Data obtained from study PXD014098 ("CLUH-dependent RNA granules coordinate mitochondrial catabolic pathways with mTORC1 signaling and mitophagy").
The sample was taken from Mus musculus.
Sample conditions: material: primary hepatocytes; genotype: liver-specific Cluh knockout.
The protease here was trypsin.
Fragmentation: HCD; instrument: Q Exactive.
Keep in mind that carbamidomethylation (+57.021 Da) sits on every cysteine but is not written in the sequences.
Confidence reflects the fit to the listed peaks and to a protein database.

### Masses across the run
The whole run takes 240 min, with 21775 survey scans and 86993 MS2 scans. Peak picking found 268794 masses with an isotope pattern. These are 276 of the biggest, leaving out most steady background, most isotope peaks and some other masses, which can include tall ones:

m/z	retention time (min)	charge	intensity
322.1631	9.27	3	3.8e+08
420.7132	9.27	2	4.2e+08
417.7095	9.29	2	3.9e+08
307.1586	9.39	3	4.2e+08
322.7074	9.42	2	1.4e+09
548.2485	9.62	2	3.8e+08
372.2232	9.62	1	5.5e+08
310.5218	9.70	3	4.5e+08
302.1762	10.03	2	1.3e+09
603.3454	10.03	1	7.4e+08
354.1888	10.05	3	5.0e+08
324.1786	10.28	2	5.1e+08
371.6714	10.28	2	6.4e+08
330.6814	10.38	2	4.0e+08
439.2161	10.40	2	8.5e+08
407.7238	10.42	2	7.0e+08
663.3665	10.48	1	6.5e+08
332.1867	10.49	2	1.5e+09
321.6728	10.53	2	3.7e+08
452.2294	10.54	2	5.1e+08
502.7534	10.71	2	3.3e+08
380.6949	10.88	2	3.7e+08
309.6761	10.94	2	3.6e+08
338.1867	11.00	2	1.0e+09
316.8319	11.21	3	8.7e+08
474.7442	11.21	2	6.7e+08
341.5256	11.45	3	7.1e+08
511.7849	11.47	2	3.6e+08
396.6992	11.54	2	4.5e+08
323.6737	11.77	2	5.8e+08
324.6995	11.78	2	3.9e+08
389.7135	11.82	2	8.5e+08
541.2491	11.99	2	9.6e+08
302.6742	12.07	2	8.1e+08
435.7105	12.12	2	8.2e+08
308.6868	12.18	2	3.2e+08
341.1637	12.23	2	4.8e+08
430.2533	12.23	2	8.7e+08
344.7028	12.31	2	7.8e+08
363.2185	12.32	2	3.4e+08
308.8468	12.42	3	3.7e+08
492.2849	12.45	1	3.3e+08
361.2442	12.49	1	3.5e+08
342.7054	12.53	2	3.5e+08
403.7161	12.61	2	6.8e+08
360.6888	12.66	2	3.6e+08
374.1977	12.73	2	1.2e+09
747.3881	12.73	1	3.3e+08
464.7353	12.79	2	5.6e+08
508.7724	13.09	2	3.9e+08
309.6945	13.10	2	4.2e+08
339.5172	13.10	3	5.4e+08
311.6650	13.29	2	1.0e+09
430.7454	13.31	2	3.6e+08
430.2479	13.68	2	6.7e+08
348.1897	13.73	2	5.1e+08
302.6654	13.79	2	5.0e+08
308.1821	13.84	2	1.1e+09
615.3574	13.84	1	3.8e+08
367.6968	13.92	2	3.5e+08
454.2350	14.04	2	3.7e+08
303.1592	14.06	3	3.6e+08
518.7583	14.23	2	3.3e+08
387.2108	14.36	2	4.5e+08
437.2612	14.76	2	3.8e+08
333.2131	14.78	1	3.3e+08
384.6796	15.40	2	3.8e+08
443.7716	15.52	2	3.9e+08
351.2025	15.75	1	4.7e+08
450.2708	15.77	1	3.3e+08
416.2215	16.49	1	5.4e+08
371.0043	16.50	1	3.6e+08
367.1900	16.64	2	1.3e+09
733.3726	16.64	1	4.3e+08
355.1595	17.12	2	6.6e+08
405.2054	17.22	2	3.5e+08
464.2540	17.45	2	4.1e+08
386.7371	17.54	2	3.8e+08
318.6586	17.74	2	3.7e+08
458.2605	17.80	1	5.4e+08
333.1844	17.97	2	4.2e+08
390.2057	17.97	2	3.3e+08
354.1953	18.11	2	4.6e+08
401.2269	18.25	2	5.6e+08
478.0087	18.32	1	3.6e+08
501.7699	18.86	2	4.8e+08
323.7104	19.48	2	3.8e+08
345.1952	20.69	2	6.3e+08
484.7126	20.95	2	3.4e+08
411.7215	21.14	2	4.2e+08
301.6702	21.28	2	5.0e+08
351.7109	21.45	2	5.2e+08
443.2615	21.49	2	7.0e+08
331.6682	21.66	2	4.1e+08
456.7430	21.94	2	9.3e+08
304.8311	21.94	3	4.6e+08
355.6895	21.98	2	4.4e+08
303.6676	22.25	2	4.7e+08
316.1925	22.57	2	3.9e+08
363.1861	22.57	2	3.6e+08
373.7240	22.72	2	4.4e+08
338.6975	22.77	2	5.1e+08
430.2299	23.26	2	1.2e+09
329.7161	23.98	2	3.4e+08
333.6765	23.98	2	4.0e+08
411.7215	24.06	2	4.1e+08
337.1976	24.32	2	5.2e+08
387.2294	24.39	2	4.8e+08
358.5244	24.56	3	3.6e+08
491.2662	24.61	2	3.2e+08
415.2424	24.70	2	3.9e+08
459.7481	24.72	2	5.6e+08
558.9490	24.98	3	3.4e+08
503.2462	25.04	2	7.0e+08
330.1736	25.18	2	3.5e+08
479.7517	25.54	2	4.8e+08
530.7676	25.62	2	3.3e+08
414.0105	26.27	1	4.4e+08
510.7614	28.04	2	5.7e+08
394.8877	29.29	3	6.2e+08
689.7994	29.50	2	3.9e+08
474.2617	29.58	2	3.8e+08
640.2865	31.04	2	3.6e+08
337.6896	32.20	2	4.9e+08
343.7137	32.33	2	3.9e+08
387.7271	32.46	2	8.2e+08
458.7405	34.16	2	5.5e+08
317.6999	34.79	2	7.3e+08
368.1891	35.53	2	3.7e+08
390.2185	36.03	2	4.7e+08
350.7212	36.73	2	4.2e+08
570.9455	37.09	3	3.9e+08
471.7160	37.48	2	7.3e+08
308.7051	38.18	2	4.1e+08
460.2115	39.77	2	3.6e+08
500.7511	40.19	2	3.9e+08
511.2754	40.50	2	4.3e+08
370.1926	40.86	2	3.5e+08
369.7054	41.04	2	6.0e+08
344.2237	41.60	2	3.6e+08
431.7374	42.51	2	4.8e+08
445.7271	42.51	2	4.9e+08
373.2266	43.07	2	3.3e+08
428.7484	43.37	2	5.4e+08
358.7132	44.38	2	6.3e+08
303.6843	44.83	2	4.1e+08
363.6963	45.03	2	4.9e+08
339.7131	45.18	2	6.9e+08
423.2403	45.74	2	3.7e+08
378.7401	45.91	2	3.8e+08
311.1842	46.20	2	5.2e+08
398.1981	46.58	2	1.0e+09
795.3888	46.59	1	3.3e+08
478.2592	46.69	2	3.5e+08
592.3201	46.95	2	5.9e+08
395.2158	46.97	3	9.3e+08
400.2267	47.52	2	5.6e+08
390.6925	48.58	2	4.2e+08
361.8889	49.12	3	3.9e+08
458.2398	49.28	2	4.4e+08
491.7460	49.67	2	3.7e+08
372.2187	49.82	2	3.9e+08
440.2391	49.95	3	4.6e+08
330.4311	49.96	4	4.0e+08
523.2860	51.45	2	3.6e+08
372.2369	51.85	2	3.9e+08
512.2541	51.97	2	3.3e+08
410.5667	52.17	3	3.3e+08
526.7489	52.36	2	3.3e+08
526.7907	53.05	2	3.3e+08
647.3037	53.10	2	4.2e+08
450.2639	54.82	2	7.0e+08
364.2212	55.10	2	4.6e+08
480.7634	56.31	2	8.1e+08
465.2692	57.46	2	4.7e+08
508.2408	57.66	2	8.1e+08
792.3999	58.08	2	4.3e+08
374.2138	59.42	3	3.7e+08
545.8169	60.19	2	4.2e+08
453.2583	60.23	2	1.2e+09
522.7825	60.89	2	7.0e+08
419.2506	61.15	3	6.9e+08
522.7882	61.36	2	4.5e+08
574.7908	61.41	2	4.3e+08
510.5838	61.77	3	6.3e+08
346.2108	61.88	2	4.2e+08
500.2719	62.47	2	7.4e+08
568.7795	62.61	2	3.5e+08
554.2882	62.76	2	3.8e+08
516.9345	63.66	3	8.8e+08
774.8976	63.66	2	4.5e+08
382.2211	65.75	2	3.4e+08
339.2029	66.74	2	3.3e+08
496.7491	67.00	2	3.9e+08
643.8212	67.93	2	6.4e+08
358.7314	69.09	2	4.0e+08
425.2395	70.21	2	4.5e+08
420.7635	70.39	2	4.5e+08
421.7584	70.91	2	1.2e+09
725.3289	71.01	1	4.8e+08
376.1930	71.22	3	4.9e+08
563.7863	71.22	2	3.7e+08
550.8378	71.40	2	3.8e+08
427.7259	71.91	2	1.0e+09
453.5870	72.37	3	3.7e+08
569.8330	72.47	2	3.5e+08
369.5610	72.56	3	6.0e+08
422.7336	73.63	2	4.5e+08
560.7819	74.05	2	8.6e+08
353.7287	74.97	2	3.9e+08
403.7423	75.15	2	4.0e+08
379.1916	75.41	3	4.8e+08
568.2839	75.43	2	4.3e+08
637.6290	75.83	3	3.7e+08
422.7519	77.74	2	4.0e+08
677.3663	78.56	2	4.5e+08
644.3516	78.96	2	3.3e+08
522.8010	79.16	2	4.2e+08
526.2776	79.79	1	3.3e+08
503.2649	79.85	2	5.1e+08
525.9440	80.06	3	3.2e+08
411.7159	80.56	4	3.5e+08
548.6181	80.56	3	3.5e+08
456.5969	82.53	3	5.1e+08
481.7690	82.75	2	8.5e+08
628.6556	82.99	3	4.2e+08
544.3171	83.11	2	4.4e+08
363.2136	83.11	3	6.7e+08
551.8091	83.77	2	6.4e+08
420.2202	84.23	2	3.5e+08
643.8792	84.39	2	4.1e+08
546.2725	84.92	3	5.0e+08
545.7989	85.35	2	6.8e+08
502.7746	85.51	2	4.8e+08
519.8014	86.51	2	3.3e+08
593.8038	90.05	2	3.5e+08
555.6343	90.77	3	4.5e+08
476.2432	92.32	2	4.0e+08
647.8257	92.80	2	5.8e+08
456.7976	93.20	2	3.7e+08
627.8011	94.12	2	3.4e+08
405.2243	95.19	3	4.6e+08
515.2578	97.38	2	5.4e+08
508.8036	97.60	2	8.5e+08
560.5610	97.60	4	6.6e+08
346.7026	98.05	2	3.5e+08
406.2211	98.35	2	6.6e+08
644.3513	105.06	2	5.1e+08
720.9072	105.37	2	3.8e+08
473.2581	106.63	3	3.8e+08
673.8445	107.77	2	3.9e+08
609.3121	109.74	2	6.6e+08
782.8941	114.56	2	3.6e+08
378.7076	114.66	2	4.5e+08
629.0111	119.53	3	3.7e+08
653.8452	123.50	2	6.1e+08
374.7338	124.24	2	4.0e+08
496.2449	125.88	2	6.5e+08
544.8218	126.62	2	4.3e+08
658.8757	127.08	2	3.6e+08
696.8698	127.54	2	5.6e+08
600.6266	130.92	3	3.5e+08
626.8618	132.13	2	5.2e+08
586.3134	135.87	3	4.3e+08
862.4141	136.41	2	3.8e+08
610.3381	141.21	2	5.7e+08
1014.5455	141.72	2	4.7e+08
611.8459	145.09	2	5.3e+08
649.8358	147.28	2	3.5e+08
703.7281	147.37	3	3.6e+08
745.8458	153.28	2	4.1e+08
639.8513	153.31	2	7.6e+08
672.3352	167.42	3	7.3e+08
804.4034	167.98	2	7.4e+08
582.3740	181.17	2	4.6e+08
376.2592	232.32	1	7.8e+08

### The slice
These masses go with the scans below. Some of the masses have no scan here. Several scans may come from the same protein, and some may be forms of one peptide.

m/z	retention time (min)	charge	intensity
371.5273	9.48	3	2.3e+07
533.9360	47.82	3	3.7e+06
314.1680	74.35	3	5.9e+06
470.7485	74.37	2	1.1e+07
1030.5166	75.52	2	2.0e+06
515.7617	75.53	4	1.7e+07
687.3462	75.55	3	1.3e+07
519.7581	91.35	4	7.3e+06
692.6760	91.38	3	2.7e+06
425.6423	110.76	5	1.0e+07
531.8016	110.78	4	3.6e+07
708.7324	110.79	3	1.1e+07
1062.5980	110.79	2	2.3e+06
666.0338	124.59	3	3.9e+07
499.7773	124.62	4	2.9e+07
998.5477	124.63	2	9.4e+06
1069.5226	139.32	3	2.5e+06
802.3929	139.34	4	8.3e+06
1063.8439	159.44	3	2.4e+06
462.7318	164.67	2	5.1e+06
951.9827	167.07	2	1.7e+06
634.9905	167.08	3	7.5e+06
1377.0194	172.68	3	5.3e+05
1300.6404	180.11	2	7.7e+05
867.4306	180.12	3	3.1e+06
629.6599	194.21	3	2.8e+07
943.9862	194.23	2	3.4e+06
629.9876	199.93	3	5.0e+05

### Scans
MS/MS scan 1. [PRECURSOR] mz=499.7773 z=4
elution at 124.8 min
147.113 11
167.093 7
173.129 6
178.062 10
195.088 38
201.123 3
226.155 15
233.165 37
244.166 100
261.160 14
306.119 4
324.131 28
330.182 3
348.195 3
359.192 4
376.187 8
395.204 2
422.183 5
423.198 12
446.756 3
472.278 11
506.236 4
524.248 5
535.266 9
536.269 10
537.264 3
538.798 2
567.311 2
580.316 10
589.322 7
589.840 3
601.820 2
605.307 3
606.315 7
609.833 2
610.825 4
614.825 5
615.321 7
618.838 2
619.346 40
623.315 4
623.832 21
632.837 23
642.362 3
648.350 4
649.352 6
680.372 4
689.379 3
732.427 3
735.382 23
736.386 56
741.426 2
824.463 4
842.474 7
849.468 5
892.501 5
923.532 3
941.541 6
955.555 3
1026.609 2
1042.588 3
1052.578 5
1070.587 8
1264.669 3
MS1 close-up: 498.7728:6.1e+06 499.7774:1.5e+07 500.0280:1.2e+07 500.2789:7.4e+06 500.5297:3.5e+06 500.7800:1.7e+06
Fragment matches: [(244.166, "y(2)"), (619.346, "y(5)"), (195.088, "b(2)"), (324.131, "b(3)"), (632.837, "b(12)++"), (623.832, "b(12)-H2O++"), (226.155, "y(2)-H2O"), (423.198, "b(4)"), (147.113, "y(1)"), (472.278, "y(4)"), (580.316, "b(11)-H2O++"), (376.187, "internal FLD"), (167.093, "a(2)"), (589.322, "b(11)++"), (173.129, "internal VT-CO"), (892.501, "b(8)"), (524.248, "b(5)"), (359.192, "y(3)"), (680.372, "b(13)-H2O++"), (506.236, "b(5)-H2O"), (623.315, "b(6)"), (306.119, "b(3)-H2O"), (689.379, "b(13)++"), (446.756, "b(8)++"), (605.307, "b(6)-H2O"), (732.427, "y(6)"), (201.123, "internal VT"), (1264.669, "b(12)"), (538.798, "b(10)++"), (395.204, "a(4)")]
Potential peptides:
1. GHEVTVLRPSTSIFLDPK (confident)
Source protein: UDP-glucuronosyltransferase (Ugt2b36, Q3UEP4)
Probably mixed in: FLSILCSR, 2+, precursor 498.27. Ions: b(2) 261.160, b(3) 348.195, y(3) 422.183, y(4) 535.266, y(5) 648.350, y(6) 735.382

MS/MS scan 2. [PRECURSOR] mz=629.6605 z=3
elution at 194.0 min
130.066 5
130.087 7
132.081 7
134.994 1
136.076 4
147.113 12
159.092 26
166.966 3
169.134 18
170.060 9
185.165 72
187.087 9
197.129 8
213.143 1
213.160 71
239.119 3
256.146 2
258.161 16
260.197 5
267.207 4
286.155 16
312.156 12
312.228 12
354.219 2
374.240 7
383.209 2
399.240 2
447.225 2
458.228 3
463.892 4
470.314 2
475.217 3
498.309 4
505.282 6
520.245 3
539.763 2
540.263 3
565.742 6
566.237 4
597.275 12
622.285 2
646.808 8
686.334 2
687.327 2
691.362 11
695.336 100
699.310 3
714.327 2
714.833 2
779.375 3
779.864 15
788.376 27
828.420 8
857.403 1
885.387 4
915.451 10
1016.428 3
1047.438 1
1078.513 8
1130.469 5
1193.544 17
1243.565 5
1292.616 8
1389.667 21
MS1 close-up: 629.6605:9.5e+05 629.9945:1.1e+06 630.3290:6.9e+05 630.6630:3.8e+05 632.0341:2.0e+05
Fragment matches: [(695.336, "y(11)++"), (185.165, "a(2)"), (213.160, "b(2)"), (788.376, "y(12)++"), (159.092, "immonium W"), (1389.667, "y(11)"), (169.134, "internal PV-CO"), (1193.544, "y(9)"), (258.161, "internal VW-CO"), (286.155, "internal VW"), (779.864, "y(12)-NH3++"), (597.275, "y(9)++"), (312.156, "internal PVD"), (312.228, "b(3)"), (147.113, "y(1)"), (691.362, "y(5)"), (915.451, "y(7)"), (1078.513, "y(8)"), (646.808, "y(10)++"), (197.129, "internal PV"), (1292.616, "y(10)"), (828.420, "y(6)"), (130.087, "y(1)-NH3"), (374.240, "y(3)"), (505.282, "y(4)"), (260.197, "y(2)"), (498.309, "b(4)"), (136.076, "immonium Y"), (699.310, "internal PVDYSH"), (779.375, "y(12)-H2O++"), (475.217, "internal PVDY"), (540.263, "y(8)++ 13C"), (458.228, "y(7)++"), (686.334, "y(11)-H2O++"), (539.763, "y(8)++"), (383.209, "internal VWP"), (399.240, "internal LVW"), (470.314, "a(4)")]
Potential peptides:
1. VLVWPVDYSHWMNIK (confident)
Source protein: UDP-glucuronosyltransferase (Ugt2b36, Q3UEP4)

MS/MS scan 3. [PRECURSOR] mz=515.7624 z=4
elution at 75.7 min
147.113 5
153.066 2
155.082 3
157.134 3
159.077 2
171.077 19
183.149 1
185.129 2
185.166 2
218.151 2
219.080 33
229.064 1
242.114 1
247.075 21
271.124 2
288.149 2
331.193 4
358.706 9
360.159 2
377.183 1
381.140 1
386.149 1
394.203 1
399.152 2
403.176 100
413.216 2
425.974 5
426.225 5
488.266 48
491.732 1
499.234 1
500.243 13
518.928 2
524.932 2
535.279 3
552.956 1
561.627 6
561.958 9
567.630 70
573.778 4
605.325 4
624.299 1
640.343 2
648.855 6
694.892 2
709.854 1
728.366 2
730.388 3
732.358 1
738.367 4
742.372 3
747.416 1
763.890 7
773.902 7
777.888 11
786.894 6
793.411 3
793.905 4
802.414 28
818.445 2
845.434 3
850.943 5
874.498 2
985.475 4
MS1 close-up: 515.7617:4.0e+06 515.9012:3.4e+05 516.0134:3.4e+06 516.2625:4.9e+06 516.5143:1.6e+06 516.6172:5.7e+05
Fragment matches: [(567.630, "y(16)+++"), (219.080, "a(2)"), (802.414, "y(15)++"), (247.075, "b(2)"), (500.243, "b(9)-H2O++"), (358.706, "y(7)++"), (773.902, "y(14)++"), (648.855, "y(12)++"), (426.225, "y(16)++++ 13C"), (425.974, "y(16)++++"), (147.113, "y(1)"), (850.943, "y(16)++"), (793.905, "y(15)-NH3++"), (605.325, "y(17)+++"), (155.082, "internal PG"), (793.411, "y(15)-H2O++"), (535.279, "y(15)+++"), (730.388, "y(13)++"), (218.151, "y(2)"), (360.159, "b(3)"), (640.343, "y(12)-NH3++"), (242.114, "internal PGS"), (229.064, "b(2)-H2O")]
Potential peptides:
1. DMLPGSYPRTPEERAAAAK (confident)
Source protein: NADH dehydrogenase [ubiquinone] 1 beta subcomplex subunit 8, mitochondrial (Ndufb8, Q9D6J5)

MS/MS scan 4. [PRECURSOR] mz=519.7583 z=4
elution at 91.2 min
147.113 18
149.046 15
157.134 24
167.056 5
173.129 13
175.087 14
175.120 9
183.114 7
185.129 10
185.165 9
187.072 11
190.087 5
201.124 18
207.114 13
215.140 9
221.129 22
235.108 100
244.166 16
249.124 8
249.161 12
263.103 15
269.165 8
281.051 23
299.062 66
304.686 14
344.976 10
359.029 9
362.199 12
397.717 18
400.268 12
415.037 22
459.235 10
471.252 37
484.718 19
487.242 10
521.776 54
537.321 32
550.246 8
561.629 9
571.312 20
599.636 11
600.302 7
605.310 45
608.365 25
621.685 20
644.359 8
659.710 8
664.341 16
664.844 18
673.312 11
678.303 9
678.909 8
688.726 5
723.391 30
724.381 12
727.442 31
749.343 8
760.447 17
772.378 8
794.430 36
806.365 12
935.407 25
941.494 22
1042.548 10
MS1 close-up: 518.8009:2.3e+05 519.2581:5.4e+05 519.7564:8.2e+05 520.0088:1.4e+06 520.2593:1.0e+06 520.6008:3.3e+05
Fragment matches: [(235.108, "a(2)"), (521.776, "y(9)++"), (605.310, "y(16)+++"), (471.252, "y(8)++"), (794.430, "y(7)"), (537.321, "y(4)"), (723.391, "y(6)"), (608.365, "y(5)"), (935.407, "b(8)"), (221.129, "internal TF-CO"), (941.494, "y(8)"), (571.312, "y(10)++"), (397.717, "y(7)++"), (147.113, "y(1)"), (664.844, "y(12)++ 13C"), (201.124, "internal VT"), (664.341, "y(12)++"), (244.166, "y(2)"), (263.103, "b(2)"), (304.686, "y(5)++"), (173.129, "internal VT-CO"), (400.268, "y(3)"), (806.365, "b(7)"), (362.199, "y(6)++"), (187.072, "internal GE"), (1042.548, "y(9)"), (678.303, "b(5)"), (561.629, "y(15)+++"), (269.165, "y(4)++"), (550.246, "b(4)"), (249.124, "internal TF"), (749.343, "b(6)"), (183.114, "internal VT-H2O")]
Potential peptides:
1. DFMRQAGEVTFADAHRPK (confident)
Source protein: Serine/arginine-rich splicing factor 5 (Srsf5, O35326)

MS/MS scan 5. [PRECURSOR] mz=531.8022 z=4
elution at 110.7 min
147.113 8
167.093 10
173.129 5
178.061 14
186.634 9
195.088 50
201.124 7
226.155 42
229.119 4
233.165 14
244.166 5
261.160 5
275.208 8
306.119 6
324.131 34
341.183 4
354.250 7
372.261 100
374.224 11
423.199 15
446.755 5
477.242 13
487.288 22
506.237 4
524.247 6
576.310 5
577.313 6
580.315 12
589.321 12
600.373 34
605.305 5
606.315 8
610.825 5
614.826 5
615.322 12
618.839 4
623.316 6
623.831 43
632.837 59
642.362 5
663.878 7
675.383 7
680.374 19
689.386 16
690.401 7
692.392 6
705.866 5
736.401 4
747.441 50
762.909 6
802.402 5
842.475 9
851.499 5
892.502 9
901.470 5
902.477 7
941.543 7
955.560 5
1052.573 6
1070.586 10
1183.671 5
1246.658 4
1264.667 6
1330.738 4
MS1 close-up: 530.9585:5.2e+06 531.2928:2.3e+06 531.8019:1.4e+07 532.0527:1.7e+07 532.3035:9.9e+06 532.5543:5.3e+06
Compared with scan 1, the neutral mass is about 128.10 Da heavier. The peaks in common include scan 1's b(5), b(6), b(8), b(8)++, b(11)++, b(12), b(12)++ and y(1). Shifted by that mass: that scan's y(2) to 372.261 (y(3) here), y(3) to 487.288 (y(4) here), y(4) to 600.373 (y(5) here), y(5) to 747.441 (y(6) here).
Fragment matches: [(372.261, "y(3)"), (632.837, "b(12)++"), (195.088, "b(2)"), (747.441, "y(6)"), (623.831, "b(12)-H2O++"), (226.155, "internal PK"), (600.373, "y(5)"), (324.131, "b(3)"), (487.288, "y(4)"), (680.374, "b(13)-H2O++"), (423.199, "b(4)"), (233.165, "internal IF-CO"), (589.321, "b(11)++"), (580.315, "b(11)-H2O++"), (374.224, "y(6)++"), (167.093, "a(2)"), (892.502, "b(8)"), (186.634, "y(3)++"), (275.208, "y(2)"), (147.113, "y(1)"), (201.124, "internal VT"), (354.250, "y(3)-H2O"), (306.119, "b(3)-H2O"), (524.247, "b(5)"), (1264.667, "b(12)"), (623.316, "b(6)"), (762.909, "b(14)++"), (261.160, "internal IF"), (851.499, "y(15)++"), (605.305, "b(6)-H2O"), (446.755, "b(8)++"), (173.129, "internal VT-CO"), (506.237, "b(5)-H2O"), (341.183, "internal DPK"), (736.401, "b(7)"), (1246.658, "b(12)-H2O"), (229.119, "internal EV")]
Potential peptides:
1. GHEVTVLRPSTSIFLDPKK (confident)
Source protein: UDP-glucuronosyltransferase (Ugt2b36, Q3UEP4)

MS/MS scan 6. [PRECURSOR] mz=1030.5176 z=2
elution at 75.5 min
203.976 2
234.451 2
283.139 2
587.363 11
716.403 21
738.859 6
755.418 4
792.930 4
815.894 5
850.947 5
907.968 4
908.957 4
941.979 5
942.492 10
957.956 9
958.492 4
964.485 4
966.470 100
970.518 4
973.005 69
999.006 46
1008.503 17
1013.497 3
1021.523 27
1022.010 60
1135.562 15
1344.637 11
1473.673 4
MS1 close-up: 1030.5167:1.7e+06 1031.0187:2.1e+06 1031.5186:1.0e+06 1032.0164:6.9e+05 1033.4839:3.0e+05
Fragment matches: [(973.005, "y(18)++"), (1022.010, "precursor-NH3++"), (1021.523, "precursor-H2O++"), (716.403, "y(7)"), (587.363, "y(6)"), (1344.637, "b(12)"), (942.492, "y(9)"), (850.947, "y(16)++"), (1473.673, "b(13)"), (964.485, "y(18)-NH3++")]
Potential peptides:
1. DMLPGSYPRTPEERAAAAK (fairly confident)
Source protein: NADH dehydrogenase [ubiquinone] 1 beta subcomplex subunit 8, mitochondrial (Ndufb8, Q9D6J5)

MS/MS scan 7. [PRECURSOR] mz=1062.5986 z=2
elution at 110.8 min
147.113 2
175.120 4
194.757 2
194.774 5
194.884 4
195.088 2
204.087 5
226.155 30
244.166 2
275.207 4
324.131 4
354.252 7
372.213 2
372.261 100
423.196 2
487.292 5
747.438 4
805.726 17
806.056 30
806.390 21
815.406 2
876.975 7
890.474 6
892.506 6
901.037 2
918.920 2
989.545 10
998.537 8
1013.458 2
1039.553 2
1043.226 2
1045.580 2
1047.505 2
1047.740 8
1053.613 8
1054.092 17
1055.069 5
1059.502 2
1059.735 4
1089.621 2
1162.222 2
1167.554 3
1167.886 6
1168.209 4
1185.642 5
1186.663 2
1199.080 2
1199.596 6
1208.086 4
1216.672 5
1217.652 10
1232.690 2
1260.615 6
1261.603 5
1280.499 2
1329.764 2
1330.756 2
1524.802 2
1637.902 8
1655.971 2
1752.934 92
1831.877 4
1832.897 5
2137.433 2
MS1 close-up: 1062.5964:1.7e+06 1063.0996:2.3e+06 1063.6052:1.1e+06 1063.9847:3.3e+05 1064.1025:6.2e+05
Same neutral mass as scan 5, at another charge and at about the same time. The peaks in common include that scan's b(3), b(4), b(8), y(1), y(2), y(3), y(4) and y(6).
Fragment matches: [(372.261, "y(3)"), (1752.934, "b(16)"), (226.155, "internal PK"), (1054.092, "precursor-NH3++"), (989.545, "b(9)"), (1637.902, "b(15)"), (354.252, "y(3)-H2O"), (876.975, "b(16)++"), (892.506, "b(8)"), (487.292, "y(4)"), (747.438, "y(6)"), (324.131, "b(3)"), (275.207, "y(2)"), (1232.690, "y(11)"), (901.037, "y(16)++"), (195.088, "b(2)"), (147.113, "y(1)"), (423.196, "b(4)"), (1524.802, "b(14)")]
Potential peptides:
1. GHEVTVLRPSTSIFLDPKK (confident)
Source protein: UDP-glucuronosyltransferase (Ugt2b36, Q3UEP4)

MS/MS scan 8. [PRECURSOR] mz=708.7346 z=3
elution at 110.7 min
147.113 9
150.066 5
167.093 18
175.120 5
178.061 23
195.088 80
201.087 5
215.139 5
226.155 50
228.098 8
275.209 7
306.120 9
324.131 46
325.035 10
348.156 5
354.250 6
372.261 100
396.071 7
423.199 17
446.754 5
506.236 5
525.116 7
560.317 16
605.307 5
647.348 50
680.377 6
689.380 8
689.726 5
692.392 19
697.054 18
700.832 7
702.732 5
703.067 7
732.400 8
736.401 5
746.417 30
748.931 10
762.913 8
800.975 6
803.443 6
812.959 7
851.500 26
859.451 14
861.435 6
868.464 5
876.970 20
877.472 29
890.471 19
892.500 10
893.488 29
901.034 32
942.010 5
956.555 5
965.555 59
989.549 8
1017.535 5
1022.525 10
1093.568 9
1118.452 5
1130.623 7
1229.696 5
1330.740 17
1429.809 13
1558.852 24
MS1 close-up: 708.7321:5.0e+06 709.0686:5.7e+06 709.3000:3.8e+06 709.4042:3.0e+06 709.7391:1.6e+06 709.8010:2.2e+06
The same neutral mass as scan 7, at another charge and at about the same time. The peaks in common include that scan's b(4), b(8), b(9), b(16)++, y(1), y(2), y(3) and y(16)++.
Fragment matches: [(372.261, "y(3)"), (195.088, "b(2)"), (965.555, "y(17)++"), (226.155, "internal PK"), (324.131, "b(3)"), (901.034, "y(16)++"), (877.472, "b(16)++ 13C"), (851.500, "y(15)++"), (876.970, "b(16)++"), (167.093, "a(2)"), (423.199, "b(4)"), (892.500, "b(8)"), (147.113, "y(1)"), (306.120, "b(3)-H2O"), (989.549, "b(9)"), (762.913, "b(14)++"), (689.380, "b(13)++"), (703.067, "precursor-H2O+++ 13C"), (275.209, "y(2)"), (354.250, "y(3)-H2O"), (800.975, "y(14)++"), (680.377, "b(13)-H2O++"), (446.754, "b(8)++"), (605.307, "b(6)-H2O"), (689.726, "y(18)+++"), (702.732, "precursor-H2O+++"), (506.236, "b(5)-H2O"), (736.401, "b(7)"), (956.555, "y(17)-H2O++")]
Potential peptides:
1. GHEVTVLRPSTSIFLDPKK (confident)
Source protein: UDP-glucuronosyltransferase (Ugt2b36, Q3UEP4)

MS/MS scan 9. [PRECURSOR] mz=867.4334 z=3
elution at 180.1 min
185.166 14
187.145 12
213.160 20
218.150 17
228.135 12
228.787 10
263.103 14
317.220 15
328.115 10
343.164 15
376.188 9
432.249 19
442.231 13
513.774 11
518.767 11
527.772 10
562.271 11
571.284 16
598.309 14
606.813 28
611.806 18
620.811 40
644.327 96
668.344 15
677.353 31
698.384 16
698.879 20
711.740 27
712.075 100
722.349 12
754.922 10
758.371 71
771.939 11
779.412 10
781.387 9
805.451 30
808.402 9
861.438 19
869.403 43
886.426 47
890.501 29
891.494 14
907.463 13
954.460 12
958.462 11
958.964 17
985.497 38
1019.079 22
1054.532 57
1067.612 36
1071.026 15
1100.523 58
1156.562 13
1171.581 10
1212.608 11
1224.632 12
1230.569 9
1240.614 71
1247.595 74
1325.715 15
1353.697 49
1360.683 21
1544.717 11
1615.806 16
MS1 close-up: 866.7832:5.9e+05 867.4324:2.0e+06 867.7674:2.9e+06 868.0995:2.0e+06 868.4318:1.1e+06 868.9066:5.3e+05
Fragment matches: [(644.327, "y(6)"), (1247.595, "y(11)"), (1240.614, "b(10)"), (758.371, "y(7)"), (1100.523, "y(10)"), (1054.532, "b(9)"), (1353.697, "b(11)"), (886.426, "y(8)"), (869.403, "y(8)-NH3"), (620.811, "b(10)++"), (985.497, "y(9)"), (677.353, "b(11)++"), (1360.683, "y(12)"), (432.249, "y(4)"), (861.438, "precursor-H2O+++"), (611.806, "b(10)-H2O++"), (218.150, "y(2)"), (1615.806, "b(13)"), (1071.026, "y(17)++"), (317.220, "y(3)"), (668.344, "b(11)-H2O++"), (343.164, "b(4)-H2O"), (263.103, "internal FD"), (442.231, "b(5)-H2O"), (907.463, "b(8)"), (228.135, "internal VQ"), (562.271, "internal WIFD"), (518.767, "b(9)-H2O++"), (1212.608, "y(20)-H2O++"), (779.412, "b(7)"), (328.115, "internal PDD"), (527.772, "b(9)++"), (376.188, "internal IFD"), (808.402, "b(13)++"), (1230.569, "y(11)-NH3")]
Potential peptides:
1. TGTTVYRQFWIFDVQNPDDVAK (confident)
Source protein: Platelet glycoprotein 4 (Cd36, Q08857)

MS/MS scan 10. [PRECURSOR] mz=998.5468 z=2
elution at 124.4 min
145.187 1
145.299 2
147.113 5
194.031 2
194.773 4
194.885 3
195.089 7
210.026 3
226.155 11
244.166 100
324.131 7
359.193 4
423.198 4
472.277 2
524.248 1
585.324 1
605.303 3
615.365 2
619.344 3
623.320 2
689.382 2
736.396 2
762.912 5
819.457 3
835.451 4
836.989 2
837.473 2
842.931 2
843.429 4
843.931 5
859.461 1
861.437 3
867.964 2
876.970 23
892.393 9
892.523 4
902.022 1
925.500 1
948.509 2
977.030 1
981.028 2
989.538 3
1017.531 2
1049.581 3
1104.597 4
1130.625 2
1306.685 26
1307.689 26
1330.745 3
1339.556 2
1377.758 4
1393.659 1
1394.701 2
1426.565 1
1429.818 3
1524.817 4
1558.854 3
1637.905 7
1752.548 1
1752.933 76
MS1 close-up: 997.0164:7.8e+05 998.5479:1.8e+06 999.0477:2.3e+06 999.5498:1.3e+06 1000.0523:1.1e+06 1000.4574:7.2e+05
Same neutral mass as scan 1, at another charge and at about the same time. Recurring here: that scan's b(5), b(6), b(13)++, y(1), y(2), y(3), y(4) and y(5).
Fragment matches: [(244.166, "y(2)"), (1752.933, "b(16)"), (876.970, "b(16)++"), (226.155, "y(2)-H2O"), (195.089, "b(2)"), (1637.905, "b(15)"), (324.131, "b(3)"), (147.113, "y(1)"), (762.912, "b(14)++"), (423.198, "b(4)"), (359.193, "y(3)"), (1524.817, "b(14)"), (1104.597, "y(10)"), (1377.758, "b(13)"), (619.344, "y(5)"), (819.457, "y(7)"), (605.303, "b(6)-H2O"), (689.382, "b(13)++"), (736.396, "b(7)"), (623.320, "b(6)"), (836.989, "y(15)++"), (867.964, "b(16)-H2O++"), (472.277, "y(4)"), (524.248, "b(5)"), (925.500, "b(17)++")]
Potential peptides:
1. GHEVTVLRPSTSIFLDPK (confident)
Source protein: UDP-glucuronosyltransferase (Ugt2b36, Q3UEP4)

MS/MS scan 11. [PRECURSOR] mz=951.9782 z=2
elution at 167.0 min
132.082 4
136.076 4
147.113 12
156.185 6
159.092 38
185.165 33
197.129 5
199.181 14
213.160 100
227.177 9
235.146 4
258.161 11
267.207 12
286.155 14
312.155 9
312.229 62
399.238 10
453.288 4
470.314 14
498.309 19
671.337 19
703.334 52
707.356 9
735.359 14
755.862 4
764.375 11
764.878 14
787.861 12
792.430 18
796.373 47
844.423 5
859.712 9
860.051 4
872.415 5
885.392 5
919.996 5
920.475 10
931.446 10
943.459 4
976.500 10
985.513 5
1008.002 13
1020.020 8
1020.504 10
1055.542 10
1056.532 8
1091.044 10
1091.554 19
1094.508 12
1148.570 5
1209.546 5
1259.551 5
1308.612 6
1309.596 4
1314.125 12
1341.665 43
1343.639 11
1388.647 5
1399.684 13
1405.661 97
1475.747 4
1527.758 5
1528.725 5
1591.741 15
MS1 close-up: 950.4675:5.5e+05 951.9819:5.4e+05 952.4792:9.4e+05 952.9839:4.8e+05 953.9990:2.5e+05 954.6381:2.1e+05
Compared with scan 2, this peptide measures about 15.98 Da heavier. Recurring here: that scan's b(2), b(3), b(4) and y(1). Shifted by that mass: scan 2's y(5) to 707.356, y(7) to 931.446, y(8) to 1094.508, y(9) to 1209.546, y(10) to 1308.612.
Fragment matches: [(213.160, "b(2)"), (1405.661, "y(11)"), (312.229, "b(3)"), (703.334, "y(11)++"), (796.373, "y(12)++"), (1341.665, "y(11)-CH4SO"), (159.092, "immonium W"), (185.165, "a(2)"), (671.337, "y(11)-CH4SO++"), (498.309, "b(4)"), (1591.741, "y(12)"), (764.878, "y(12)-CH4SO++ 13C"), (286.155, "internal VW"), (470.314, "a(4)"), (787.861, "y(12)-NH3++"), (1094.508, "y(8)"), (147.113, "y(1)"), (764.375, "y(12)-CH4SO++"), (258.161, "internal VW-CO"), (931.446, "y(7)"), (399.238, "internal LVW"), (707.356, "y(5)"), (312.155, "internal PVD"), (1308.612, "y(10)"), (197.129, "internal PV"), (1209.546, "y(9)"), (844.423, "y(6)"), (136.076, "immonium Y")]
Potential peptides:
1. VLVWPVDYSHWM[Oxidation]NIK (fairly confident)
Source protein: UDP-glucuronosyltransferase (Ugt2b36, Q3UEP4)

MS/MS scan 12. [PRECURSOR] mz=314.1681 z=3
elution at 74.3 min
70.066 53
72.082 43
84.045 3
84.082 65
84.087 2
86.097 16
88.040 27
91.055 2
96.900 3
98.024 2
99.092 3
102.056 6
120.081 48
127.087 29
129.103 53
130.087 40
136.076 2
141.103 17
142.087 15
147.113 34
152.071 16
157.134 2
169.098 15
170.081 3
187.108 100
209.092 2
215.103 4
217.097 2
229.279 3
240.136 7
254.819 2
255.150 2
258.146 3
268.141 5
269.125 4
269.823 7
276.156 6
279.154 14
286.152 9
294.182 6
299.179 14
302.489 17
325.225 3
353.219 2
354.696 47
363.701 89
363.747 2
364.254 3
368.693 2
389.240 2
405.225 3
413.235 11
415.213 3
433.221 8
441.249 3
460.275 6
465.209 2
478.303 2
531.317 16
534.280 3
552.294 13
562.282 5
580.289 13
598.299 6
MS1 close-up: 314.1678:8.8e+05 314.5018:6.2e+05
Fragment matches: [(187.108, "a(2)"), (363.701, "y(5)++"), (84.082, "immonium K-NH3"), (129.103, "y(1)-H2O"), (120.081, "immonium F"), (354.696, "y(5)-H2O++"), (72.082, "immonium V"), (130.087, "y(1)-NH3"), (147.113, "y(1)"), (88.040, "a(1)"), (299.179, "y(4)++"), (580.289, "internal ERFF"), (413.235, "y(6)++"), (286.152, "internal ER"), (433.221, "internal ERF"), (294.182, "y(2)"), (102.056, "immonium E"), (268.141, "internal ER-H2O"), (215.103, "b(2)"), (441.249, "y(3)"), (84.045, "immonium E-H2O")]
Potential peptides:
1. DVERFFK (confident)
Source protein: Serine/arginine-rich splicing factor 5 (Srsf5, O35326) (or a close relative)

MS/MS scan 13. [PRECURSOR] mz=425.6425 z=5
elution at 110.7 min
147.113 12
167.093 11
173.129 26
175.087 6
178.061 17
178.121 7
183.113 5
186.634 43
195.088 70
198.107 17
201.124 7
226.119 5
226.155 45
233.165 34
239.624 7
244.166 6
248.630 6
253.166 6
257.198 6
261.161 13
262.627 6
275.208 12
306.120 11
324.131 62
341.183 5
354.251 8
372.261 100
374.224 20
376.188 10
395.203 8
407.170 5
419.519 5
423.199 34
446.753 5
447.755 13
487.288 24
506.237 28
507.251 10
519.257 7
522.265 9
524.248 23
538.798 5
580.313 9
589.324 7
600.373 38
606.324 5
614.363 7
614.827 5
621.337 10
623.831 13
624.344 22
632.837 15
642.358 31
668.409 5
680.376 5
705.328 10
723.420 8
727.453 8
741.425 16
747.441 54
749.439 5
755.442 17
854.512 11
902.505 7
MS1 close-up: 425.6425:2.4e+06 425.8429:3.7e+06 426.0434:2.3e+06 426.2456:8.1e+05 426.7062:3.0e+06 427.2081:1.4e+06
Same neutral mass as scan 5, in a different charge state and at about the same time. Shared peaks include that scan's y(1), y(2), y(3), y(3)++, y(4), y(5), y(6) and y(6)++.
Fragment matches: [(372.261, "y(3)"), (195.088, "b(2)"), (324.131, "b(3)"), (747.441, "y(6)"), (226.155, "internal PK"), (186.634, "y(3)++"), (600.373, "y(5)"), (233.165, "internal IF-CO"), (423.199, "b(4)"), (506.237, "b(5)-H2O"), (173.129, "internal VT-CO"), (487.288, "y(4)"), (524.248, "b(5)"), (374.224, "y(6)++"), (632.837, "b(12)++"), (623.831, "b(12)-H2O++"), (261.161, "internal IF"), (147.113, "y(1)"), (275.208, "y(2)"), (167.093, "a(2)"), (306.120, "b(3)-H2O"), (376.188, "internal FLD"), (580.313, "b(11)-H2O++"), (354.251, "y(3)-H2O"), (395.203, "a(4)"), (178.121, "y(3)-NH3++"), (589.324, "b(11)++"), (201.124, "internal VT"), (262.627, "b(5)++"), (257.198, "y(2)-H2O"), (341.183, "internal DPK"), (538.798, "b(10)++"), (446.753, "b(8)++"), (183.113, "internal VT-H2O"), (680.376, "b(13)-H2O++")]
Potential peptides:
1. GHEVTVLRPSTSIFLDPKK (confident)
Source protein: UDP-glucuronosyltransferase (Ugt2b36, Q3UEP4)

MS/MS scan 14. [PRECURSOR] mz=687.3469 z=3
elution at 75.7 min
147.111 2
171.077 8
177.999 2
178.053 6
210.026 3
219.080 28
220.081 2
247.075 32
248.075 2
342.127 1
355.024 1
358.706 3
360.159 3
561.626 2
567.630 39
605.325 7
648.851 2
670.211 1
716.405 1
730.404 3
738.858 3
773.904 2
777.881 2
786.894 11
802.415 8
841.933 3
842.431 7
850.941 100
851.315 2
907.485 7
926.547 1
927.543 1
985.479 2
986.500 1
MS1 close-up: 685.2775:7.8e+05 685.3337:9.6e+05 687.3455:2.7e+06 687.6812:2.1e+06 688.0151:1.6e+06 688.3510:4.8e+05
Same neutral mass as scan 3, at another charge and at about the same time. Shared peaks include scan 3's y(1), y(7)++, y(12)++, y(14)++, y(15)++, y(16)++, y(16)+++ and y(17)+++.
Fragment matches: [(850.941, "y(16)++"), (567.630, "y(16)+++"), (247.075, "b(2)"), (219.080, "a(2)"), (802.415, "y(15)++"), (907.485, "y(17)++"), (842.431, "y(16)-NH3++"), (605.325, "y(17)+++"), (841.933, "y(16)-H2O++"), (360.159, "b(3)"), (358.706, "y(7)++"), (773.904, "y(14)++"), (648.851, "y(12)++"), (147.111, "y(1)"), (716.405, "y(7)")]
Potential peptides:
1. DMLPGSYPRTPEERAAAAK (fairly confident)
Source protein: NADH dehydrogenase [ubiquinone] 1 beta subcomplex subunit 8, mitochondrial (Ndufb8, Q9D6J5)

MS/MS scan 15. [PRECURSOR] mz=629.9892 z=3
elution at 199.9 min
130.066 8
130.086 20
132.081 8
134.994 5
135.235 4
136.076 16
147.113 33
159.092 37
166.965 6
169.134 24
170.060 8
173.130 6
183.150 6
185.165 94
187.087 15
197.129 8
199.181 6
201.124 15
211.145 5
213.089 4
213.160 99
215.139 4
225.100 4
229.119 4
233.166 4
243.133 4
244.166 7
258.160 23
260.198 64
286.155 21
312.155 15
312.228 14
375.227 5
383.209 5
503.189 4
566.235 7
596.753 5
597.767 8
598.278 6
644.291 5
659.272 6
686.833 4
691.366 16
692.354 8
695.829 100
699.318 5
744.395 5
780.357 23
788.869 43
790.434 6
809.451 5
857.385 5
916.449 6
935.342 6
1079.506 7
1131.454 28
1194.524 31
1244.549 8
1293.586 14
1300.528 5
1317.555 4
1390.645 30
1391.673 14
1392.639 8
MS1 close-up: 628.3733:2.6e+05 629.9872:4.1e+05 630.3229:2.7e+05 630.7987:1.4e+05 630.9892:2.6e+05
Relative to scan 2, this peptide measures about 0.99 Da heavier. Recurring here: scan 2's b(2), b(3), y(1) and y(2). Moved by the same mass: that scan's y(3) to 375.227, y(5) to 692.354, y(7) to 916.449, y(8) to 1079.506, y(9) to 1194.524.
Fragment matches: [(695.829, "y(11)++"), (213.160, "b(2)"), (185.165, "a(2)"), (260.198, "y(2)"), (788.869, "y(12)++"), (159.092, "immonium W"), (147.113, "y(1)"), (1194.524, "y(9)"), (1390.645, "y(11)"), (169.134, "internal PV-CO"), (780.357, "y(12)-NH3++"), (258.160, "internal VW-CO"), (286.155, "internal VW"), (130.086, "y(1)-NH3"), (136.076, "immonium Y"), (201.124, "internal N[Deamidated]I-CO"), (312.155, "internal PVD"), (312.228, "b(3)"), (1293.586, "y(10)"), (197.129, "internal PV"), (597.767, "y(9)++"), (692.354, "y(5)"), (1079.506, "y(8)"), (916.449, "y(7)"), (809.451, "b(7)"), (383.209, "internal VWP"), (375.227, "y(3)"), (229.119, "internal N[Deamidated]I"), (686.833, "y(11)-H2O++"), (503.189, "internal DYSH"), (225.100, "internal SH")]
Potential peptides:
1. VLVWPVDYSHWMN[Deamidated]IK (confident)
Source protein: UDP-glucuronosyltransferase (Ugt2b36, Q3UEP4)

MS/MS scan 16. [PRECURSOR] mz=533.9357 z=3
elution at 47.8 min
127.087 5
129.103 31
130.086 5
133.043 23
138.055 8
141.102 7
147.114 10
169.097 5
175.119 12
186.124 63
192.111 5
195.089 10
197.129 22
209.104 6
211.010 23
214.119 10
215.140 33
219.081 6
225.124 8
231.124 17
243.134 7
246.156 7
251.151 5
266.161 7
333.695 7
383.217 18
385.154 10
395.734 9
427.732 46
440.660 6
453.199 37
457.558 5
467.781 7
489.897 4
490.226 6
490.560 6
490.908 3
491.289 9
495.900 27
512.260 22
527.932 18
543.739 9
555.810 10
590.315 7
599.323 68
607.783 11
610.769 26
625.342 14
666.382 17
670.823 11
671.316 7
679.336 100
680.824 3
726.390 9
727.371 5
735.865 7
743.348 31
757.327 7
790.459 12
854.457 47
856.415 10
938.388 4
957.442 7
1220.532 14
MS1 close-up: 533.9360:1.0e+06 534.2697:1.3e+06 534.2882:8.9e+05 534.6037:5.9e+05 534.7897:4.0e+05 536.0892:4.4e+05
Fragment matches: [(679.336, "y(11)++"), (599.323, "y(10)++"), (215.140, "a(2)"), (133.043, "immonium C(cam)"), (512.260, "y(4)"), (383.217, "y(3)"), (527.932, "precursor-H2O+++"), (625.342, "y(5)"), (175.119, "y(1)"), (670.823, "y(11)-NH3++"), (385.154, "b(3)-H2O"), (555.810, "y(9)++"), (491.289, "y(8)++"), (726.390, "y(6)"), (225.124, "b(2)-H2O"), (243.134, "b(2)"), (590.315, "y(10)-H2O++"), (246.156, "y(2)"), (757.327, "b(6)-H2O"), (957.442, "b(8)-H2O"), (727.371, "y(12)-NH3++"), (192.111, "y(3)++")]
Potential peptides:
1. ELCSERVTIEHAR (confident)
Source protein: Serine/arginine-rich splicing factor 5 (Srsf5, O35326)

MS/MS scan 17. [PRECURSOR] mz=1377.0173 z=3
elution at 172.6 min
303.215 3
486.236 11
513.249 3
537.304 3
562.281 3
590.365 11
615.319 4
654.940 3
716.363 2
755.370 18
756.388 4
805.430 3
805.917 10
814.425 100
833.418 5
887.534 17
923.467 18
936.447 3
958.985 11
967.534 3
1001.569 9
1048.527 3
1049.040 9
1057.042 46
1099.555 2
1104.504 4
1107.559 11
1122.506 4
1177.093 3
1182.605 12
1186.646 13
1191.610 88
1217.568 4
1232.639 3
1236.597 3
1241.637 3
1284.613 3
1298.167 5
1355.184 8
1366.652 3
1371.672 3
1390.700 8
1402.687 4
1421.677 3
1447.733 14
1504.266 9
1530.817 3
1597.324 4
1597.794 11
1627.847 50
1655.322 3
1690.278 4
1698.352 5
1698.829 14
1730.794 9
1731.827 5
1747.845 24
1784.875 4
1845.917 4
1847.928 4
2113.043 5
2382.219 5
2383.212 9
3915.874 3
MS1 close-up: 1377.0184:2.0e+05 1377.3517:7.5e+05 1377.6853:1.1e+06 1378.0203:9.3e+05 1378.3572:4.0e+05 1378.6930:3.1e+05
Fragment matches: none made
Potential peptides: not identified

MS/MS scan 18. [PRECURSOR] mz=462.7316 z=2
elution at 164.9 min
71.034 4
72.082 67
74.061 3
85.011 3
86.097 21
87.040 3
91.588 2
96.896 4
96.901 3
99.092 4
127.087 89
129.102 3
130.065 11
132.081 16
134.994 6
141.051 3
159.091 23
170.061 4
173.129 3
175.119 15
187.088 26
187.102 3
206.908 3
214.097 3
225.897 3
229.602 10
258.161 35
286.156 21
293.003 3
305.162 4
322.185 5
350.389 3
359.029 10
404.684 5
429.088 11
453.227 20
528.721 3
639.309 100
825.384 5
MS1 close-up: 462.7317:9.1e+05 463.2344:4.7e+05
Fragment matches: none made
Potential peptides: no confident match

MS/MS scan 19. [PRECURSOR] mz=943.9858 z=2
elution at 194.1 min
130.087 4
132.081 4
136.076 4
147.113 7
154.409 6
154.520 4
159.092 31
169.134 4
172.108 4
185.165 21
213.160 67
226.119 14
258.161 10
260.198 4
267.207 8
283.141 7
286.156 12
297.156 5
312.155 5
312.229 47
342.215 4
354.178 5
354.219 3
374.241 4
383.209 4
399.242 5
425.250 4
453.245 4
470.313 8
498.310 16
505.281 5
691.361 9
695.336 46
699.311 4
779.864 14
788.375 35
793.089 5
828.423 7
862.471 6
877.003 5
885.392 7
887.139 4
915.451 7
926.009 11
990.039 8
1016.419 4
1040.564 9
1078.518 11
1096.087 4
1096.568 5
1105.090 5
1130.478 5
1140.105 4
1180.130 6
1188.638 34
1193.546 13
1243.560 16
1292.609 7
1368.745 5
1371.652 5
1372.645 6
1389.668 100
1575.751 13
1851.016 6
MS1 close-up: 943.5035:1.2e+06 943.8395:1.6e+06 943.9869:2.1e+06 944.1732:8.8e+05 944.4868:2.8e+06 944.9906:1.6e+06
The same neutral mass as scan 2, in a different charge state and at about the same time. Recurring here: that scan's y(6), y(7), y(8), y(9), y(10), y(11), y(11)++ and y(12)++.
Fragment matches: [(1389.668, "y(11)"), (213.160, "b(2)"), (312.229, "b(3)"), (695.336, "y(11)++"), (788.375, "y(12)++"), (159.092, "immonium W"), (185.165, "a(2)"), (498.310, "b(4)"), (779.864, "y(12)-NH3++"), (1575.751, "y(12)"), (1193.546, "y(9)"), (286.156, "internal VW"), (1078.518, "y(8)"), (258.161, "internal VW-CO"), (691.361, "y(5)"), (470.313, "a(4)"), (1292.609, "y(10)"), (828.423, "y(6)"), (915.451, "y(7)"), (147.113, "y(1)"), (1372.645, "y(11)-NH3"), (505.281, "y(4)"), (1371.652, "y(11)-H2O"), (312.155, "internal PVD"), (399.242, "internal LVW"), (130.087, "y(1)-NH3"), (374.241, "y(3)"), (699.311, "internal PVDYSH"), (383.209, "internal VWP"), (136.076, "immonium Y"), (260.198, "y(2)")]
Potential peptides:
1. VLVWPVDYSHWMNIK (confident)
Source protein: UDP-glucuronosyltransferase (Ugt2b36, Q3UEP4)

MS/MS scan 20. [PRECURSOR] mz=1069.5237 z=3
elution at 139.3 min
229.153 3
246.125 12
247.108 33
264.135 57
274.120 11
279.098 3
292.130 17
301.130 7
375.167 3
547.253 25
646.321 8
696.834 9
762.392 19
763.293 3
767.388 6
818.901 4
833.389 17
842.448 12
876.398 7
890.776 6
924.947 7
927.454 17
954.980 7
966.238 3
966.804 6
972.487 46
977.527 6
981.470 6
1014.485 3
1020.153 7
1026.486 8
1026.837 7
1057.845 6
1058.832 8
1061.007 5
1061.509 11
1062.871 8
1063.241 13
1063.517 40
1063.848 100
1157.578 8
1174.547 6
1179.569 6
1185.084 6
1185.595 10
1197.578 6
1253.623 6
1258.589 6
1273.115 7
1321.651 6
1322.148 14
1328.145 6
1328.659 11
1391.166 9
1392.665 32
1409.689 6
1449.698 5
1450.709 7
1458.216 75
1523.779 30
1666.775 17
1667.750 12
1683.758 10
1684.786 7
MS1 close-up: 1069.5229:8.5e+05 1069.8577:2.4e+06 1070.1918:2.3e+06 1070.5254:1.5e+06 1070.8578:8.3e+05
Fragment matches: [(1063.848, "precursor-NH3+++"), (1458.216, "y(25)++"), (264.135, "a(2)"), (972.487, "y(25)+++"), (1063.517, "precursor-H2O+++"), (1523.779, "y(13)"), (547.253, "y(4)"), (762.392, "y(13)++"), (292.130, "b(2)"), (833.389, "b(14)-H2O++"), (1322.148, "b(23)-NH3++"), (842.448, "y(7)"), (274.120, "b(2)-H2O"), (1061.509, "b(18)-NH3++"), (1157.578, "y(20)++"), (646.321, "y(5)"), (1026.837, "y(26)+++"), (301.130, "internal HY"), (876.398, "b(7)-NH3"), (954.980, "y(17)++"), (1197.578, "y(10)"), (1174.547, "b(20)-NH3++"), (1409.689, "y(24)++"), (1321.651, "b(23)-H2O++"), (1179.569, "y(10)-H2O"), (1449.698, "y(25)-NH3++"), (1061.007, "b(18)-H2O++"), (279.098, "internal YD"), (375.167, "internal PYN")]
Potential peptides:
1. QYPYNNLYLERGGDPTKEPEPVVHYDI (fairly confident)
Source protein: NADH dehydrogenase [ubiquinone] 1 beta subcomplex subunit 8, mitochondrial (Ndufb8, Q9D6J5)

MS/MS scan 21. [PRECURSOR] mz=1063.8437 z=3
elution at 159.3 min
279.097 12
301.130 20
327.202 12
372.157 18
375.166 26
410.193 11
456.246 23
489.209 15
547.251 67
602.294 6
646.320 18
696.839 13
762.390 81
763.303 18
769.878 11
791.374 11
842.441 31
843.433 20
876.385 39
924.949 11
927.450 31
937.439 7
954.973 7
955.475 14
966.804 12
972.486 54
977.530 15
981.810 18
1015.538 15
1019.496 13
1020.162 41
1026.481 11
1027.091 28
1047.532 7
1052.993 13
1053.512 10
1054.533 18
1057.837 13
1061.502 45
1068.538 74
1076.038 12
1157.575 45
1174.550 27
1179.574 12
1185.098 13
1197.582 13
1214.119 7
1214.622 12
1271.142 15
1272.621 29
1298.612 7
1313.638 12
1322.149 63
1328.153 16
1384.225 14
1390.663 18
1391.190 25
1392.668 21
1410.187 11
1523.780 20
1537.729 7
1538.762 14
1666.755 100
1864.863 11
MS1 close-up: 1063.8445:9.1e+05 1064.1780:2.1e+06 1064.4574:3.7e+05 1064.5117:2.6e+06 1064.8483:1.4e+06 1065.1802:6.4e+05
Compared with scan 20, this peptide measures about 17.04 Da lighter. Recurring here: that scan's y(5), y(7), y(10), y(13), y(13)++, y(17)++, y(20)++ and y(25)+++.
Fragment matches: [(1666.755, "b(14)"), (762.390, "y(13)++"), (1068.538, "y(9)"), (547.251, "y(4)"), (1322.149, "b(23)++"), (972.486, "y(25)+++"), (1157.575, "y(20)++"), (1061.502, "b(18)++"), (876.385, "b(7)"), (842.441, "y(7)"), (1272.621, "b(22)++"), (1174.550, "b(20)++"), (375.166, "internal PYN"), (456.246, "internal PTKE"), (301.130, "internal HY"), (1523.780, "y(13)"), (646.320, "y(5)"), (763.303, "b(6)"), (372.157, "b(3)"), (1390.663, "b(24)++"), (1328.153, "y(23)++"), (489.209, "internal PYNN"), (1271.142, "y(22)++"), (955.475, "y(17)++ 13C"), (1057.837, "precursor-H2O+++"), (1197.582, "y(10)"), (1019.496, "y(18)++"), (1052.993, "b(18)-NH3++"), (279.097, "internal YD"), (327.202, "internal PTK"), (1214.622, "y(21)++ 13C"), (1076.038, "y(19)++"), (1313.638, "b(23)-NH3++"), (1179.574, "y(10)-H2O"), (410.193, "y(3)"), (1864.863, "b(16)"), (954.973, "y(17)++"), (1214.119, "y(21)++"), (602.294, "internal PYNNL")]
Potential peptides:
1. [Gln->pyro-Glu]-QYPYNNLYLERGGDPTKEPEPVVHYDI (confident)
Source protein: NADH dehydrogenase [ubiquinone] 1 beta subcomplex subunit 8, mitochondrial (Ndufb8, Q9D6J5)

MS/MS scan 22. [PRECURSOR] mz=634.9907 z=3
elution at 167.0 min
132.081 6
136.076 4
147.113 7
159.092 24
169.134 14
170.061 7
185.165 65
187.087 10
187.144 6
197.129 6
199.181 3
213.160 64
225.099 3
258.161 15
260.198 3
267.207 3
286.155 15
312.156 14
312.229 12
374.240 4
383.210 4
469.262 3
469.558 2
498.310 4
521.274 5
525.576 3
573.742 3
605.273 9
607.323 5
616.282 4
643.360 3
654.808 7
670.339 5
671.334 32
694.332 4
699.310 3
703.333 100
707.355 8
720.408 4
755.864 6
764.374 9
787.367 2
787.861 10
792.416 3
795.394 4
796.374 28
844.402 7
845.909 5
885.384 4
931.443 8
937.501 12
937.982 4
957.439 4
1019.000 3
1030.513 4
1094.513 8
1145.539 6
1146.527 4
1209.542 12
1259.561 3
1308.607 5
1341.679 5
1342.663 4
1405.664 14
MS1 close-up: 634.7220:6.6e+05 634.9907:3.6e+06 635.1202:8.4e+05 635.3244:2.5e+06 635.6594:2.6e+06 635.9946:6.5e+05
Same neutral mass as scan 11, in a different charge state and at about the same time. The peaks in common include that scan's y(5), y(7), y(8), y(9), y(10), y(11), y(11)++ and y(12)++.
Fragment matches: [(703.333, "y(11)++"), (185.165, "a(2)"), (213.160, "b(2)"), (671.334, "y(11)-CH4SO++"), (796.374, "y(12)++"), (159.092, "immonium W"), (286.155, "internal VW"), (258.161, "internal VW-CO"), (169.134, "internal PV-CO"), (312.156, "internal PVD"), (1405.664, "y(11)"), (1209.542, "y(9)"), (312.229, "b(3)"), (787.861, "y(12)-NH3++"), (605.273, "y(9)++"), (764.374, "y(12)-CH4SO++"), (931.443, "y(7)"), (707.355, "y(5)"), (1094.513, "y(8)"), (147.113, "y(1)"), (654.808, "y(10)++"), (1145.539, "y(9)-CH4SO"), (197.129, "internal PV"), (1308.607, "y(10)"), (845.909, "y(13)++"), (521.274, "y(4)"), (383.210, "internal VWP"), (136.076, "immonium Y"), (694.332, "y(11)-H2O++"), (374.240, "y(3)"), (1030.513, "y(8)-CH4SO"), (498.310, "b(4)"), (699.310, "internal PVDYSH"), (643.360, "y(5)-CH4SO"), (260.198, "y(2)"), (225.099, "internal SH"), (787.367, "y(12)-H2O++")]
Potential peptides:
1. VLVWPVDYSHWM[Oxidation]NIK (confident)
Source protein: UDP-glucuronosyltransferase (Ugt2b36, Q3UEP4)

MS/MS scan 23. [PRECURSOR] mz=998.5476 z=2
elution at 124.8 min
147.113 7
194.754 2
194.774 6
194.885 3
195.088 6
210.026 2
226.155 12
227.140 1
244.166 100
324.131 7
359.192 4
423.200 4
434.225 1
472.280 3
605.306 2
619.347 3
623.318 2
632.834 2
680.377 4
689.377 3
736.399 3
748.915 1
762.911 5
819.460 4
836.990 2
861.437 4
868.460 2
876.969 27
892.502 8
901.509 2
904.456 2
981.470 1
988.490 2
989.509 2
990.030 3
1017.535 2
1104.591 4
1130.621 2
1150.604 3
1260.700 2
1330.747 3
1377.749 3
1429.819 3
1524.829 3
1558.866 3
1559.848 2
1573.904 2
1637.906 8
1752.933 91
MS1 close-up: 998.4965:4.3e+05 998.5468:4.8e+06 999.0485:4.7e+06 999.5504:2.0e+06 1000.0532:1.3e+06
Same neutral mass as scan 1, at another charge and at about the same time. Recurring here: that scan's b(8), b(12)++, b(13)++, y(1), y(2), y(3), y(4) and y(5).
Fragment matches: [(244.166, "y(2)"), (1752.933, "b(16)"), (876.969, "b(16)++"), (226.155, "y(2)-H2O"), (892.502, "b(8)"), (1637.906, "b(15)"), (324.131, "b(3)"), (147.113, "y(1)"), (195.088, "b(2)"), (762.911, "b(14)++"), (359.192, "y(3)"), (423.200, "b(4)"), (680.377, "b(13)-H2O++"), (819.460, "y(7)"), (1104.591, "y(10)"), (1377.749, "b(13)"), (472.280, "y(4)"), (990.030, "precursor-NH3++"), (619.347, "y(5)"), (689.377, "b(13)++"), (1524.829, "b(14)"), (736.399, "b(7)"), (623.318, "b(6)"), (901.509, "y(16)++"), (836.990, "y(15)++"), (1260.700, "y(11)"), (1573.904, "y(14)"), (605.306, "b(6)-H2O"), (868.460, "b(16)-NH3++"), (632.834, "b(12)++"), (227.140, "y(2)-NH3")]
Potential peptides:
1. GHEVTVLRPSTSIFLDPK (confident)
Source protein: UDP-glucuronosyltransferase (Ugt2b36, Q3UEP4)

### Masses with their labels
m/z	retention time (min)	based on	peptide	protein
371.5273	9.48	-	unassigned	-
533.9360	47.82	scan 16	ELCSERVTIEHAR	Srsf5
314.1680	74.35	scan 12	DVERFFK	Srsf5 (or a close relative)
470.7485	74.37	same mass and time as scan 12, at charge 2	DVERFFK	Srsf5 (or a close relative)
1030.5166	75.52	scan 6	DMLPGSYPRTPEERAAAAK	Ndufb8
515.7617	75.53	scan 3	DMLPGSYPRTPEERAAAAK	Ndufb8
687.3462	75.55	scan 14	DMLPGSYPRTPEERAAAAK	Ndufb8
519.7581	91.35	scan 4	DFMRQAGEVTFADAHRPK	Srsf5
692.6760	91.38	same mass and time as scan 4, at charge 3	DFMRQAGEVTFADAHRPK	Srsf5
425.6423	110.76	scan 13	GHEVTVLRPSTSIFLDPKK	Ugt2b36
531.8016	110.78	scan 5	GHEVTVLRPSTSIFLDPKK	Ugt2b36
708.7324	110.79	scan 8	GHEVTVLRPSTSIFLDPKK	Ugt2b36
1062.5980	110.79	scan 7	GHEVTVLRPSTSIFLDPKK	Ugt2b36
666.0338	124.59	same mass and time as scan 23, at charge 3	GHEVTVLRPSTSIFLDPK	Ugt2b36
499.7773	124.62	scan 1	GHEVTVLRPSTSIFLDPK	Ugt2b36
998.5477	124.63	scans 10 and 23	GHEVTVLRPSTSIFLDPK	Ugt2b36
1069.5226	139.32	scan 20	QYPYNNLYLERGGDPTKEPEPVVHYDI	Ndufb8
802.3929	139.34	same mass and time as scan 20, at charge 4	QYPYNNLYLERGGDPTKEPEPVVHYDI	Ndufb8
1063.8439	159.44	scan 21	[Gln->pyro-Glu]-QYPYNNLYLERGGDPTKEPEPVVHYDI	Ndufb8
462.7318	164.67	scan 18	unassigned	-
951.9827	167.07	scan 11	VLVWPVDYSHWM[Oxidation]NIK	Ugt2b36
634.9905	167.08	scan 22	VLVWPVDYSHWM[Oxidation]NIK	Ugt2b36
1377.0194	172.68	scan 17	unassigned	-
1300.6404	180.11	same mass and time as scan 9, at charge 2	TGTTVYRQFWIFDVQNPDDVAK	Cd36
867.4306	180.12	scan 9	TGTTVYRQFWIFDVQNPDDVAK	Cd36
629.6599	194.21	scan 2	VLVWPVDYSHWMNIK	Ugt2b36
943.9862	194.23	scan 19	VLVWPVDYSHWMNIK	Ugt2b36
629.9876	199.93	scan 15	VLVWPVDYSHWMN[Deamidated]IK	Ugt2b36

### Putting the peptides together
- Scans 1, 2, 5, 7, 8, 10, 11, 13, 15, 19, 22 and 23: 3 peptides of UDP-glucuronosyltransferase (Ugt2b36, Q3UEP4). These scans cover residues 26-40 and 50-68 of its 530 residues.
- Scans 3, 6, 14, 20 and 21: 2 peptides of NADH dehydrogenase [ubiquinone] 1 beta subcomplex subunit 8, mitochondrial (Ndufb8, Q9D6J5). These scans cover residues 35-53 and 160-186 of its 186 residues.
- Scans 4, 12 and 16: 3 peptides of Serine/arginine-rich splicing factor 5 (Srsf5, O35326). These scans cover residues 19-25, 61-73 and 126-143 of its 269 residues. 1 of the peptides could also come from a close relative.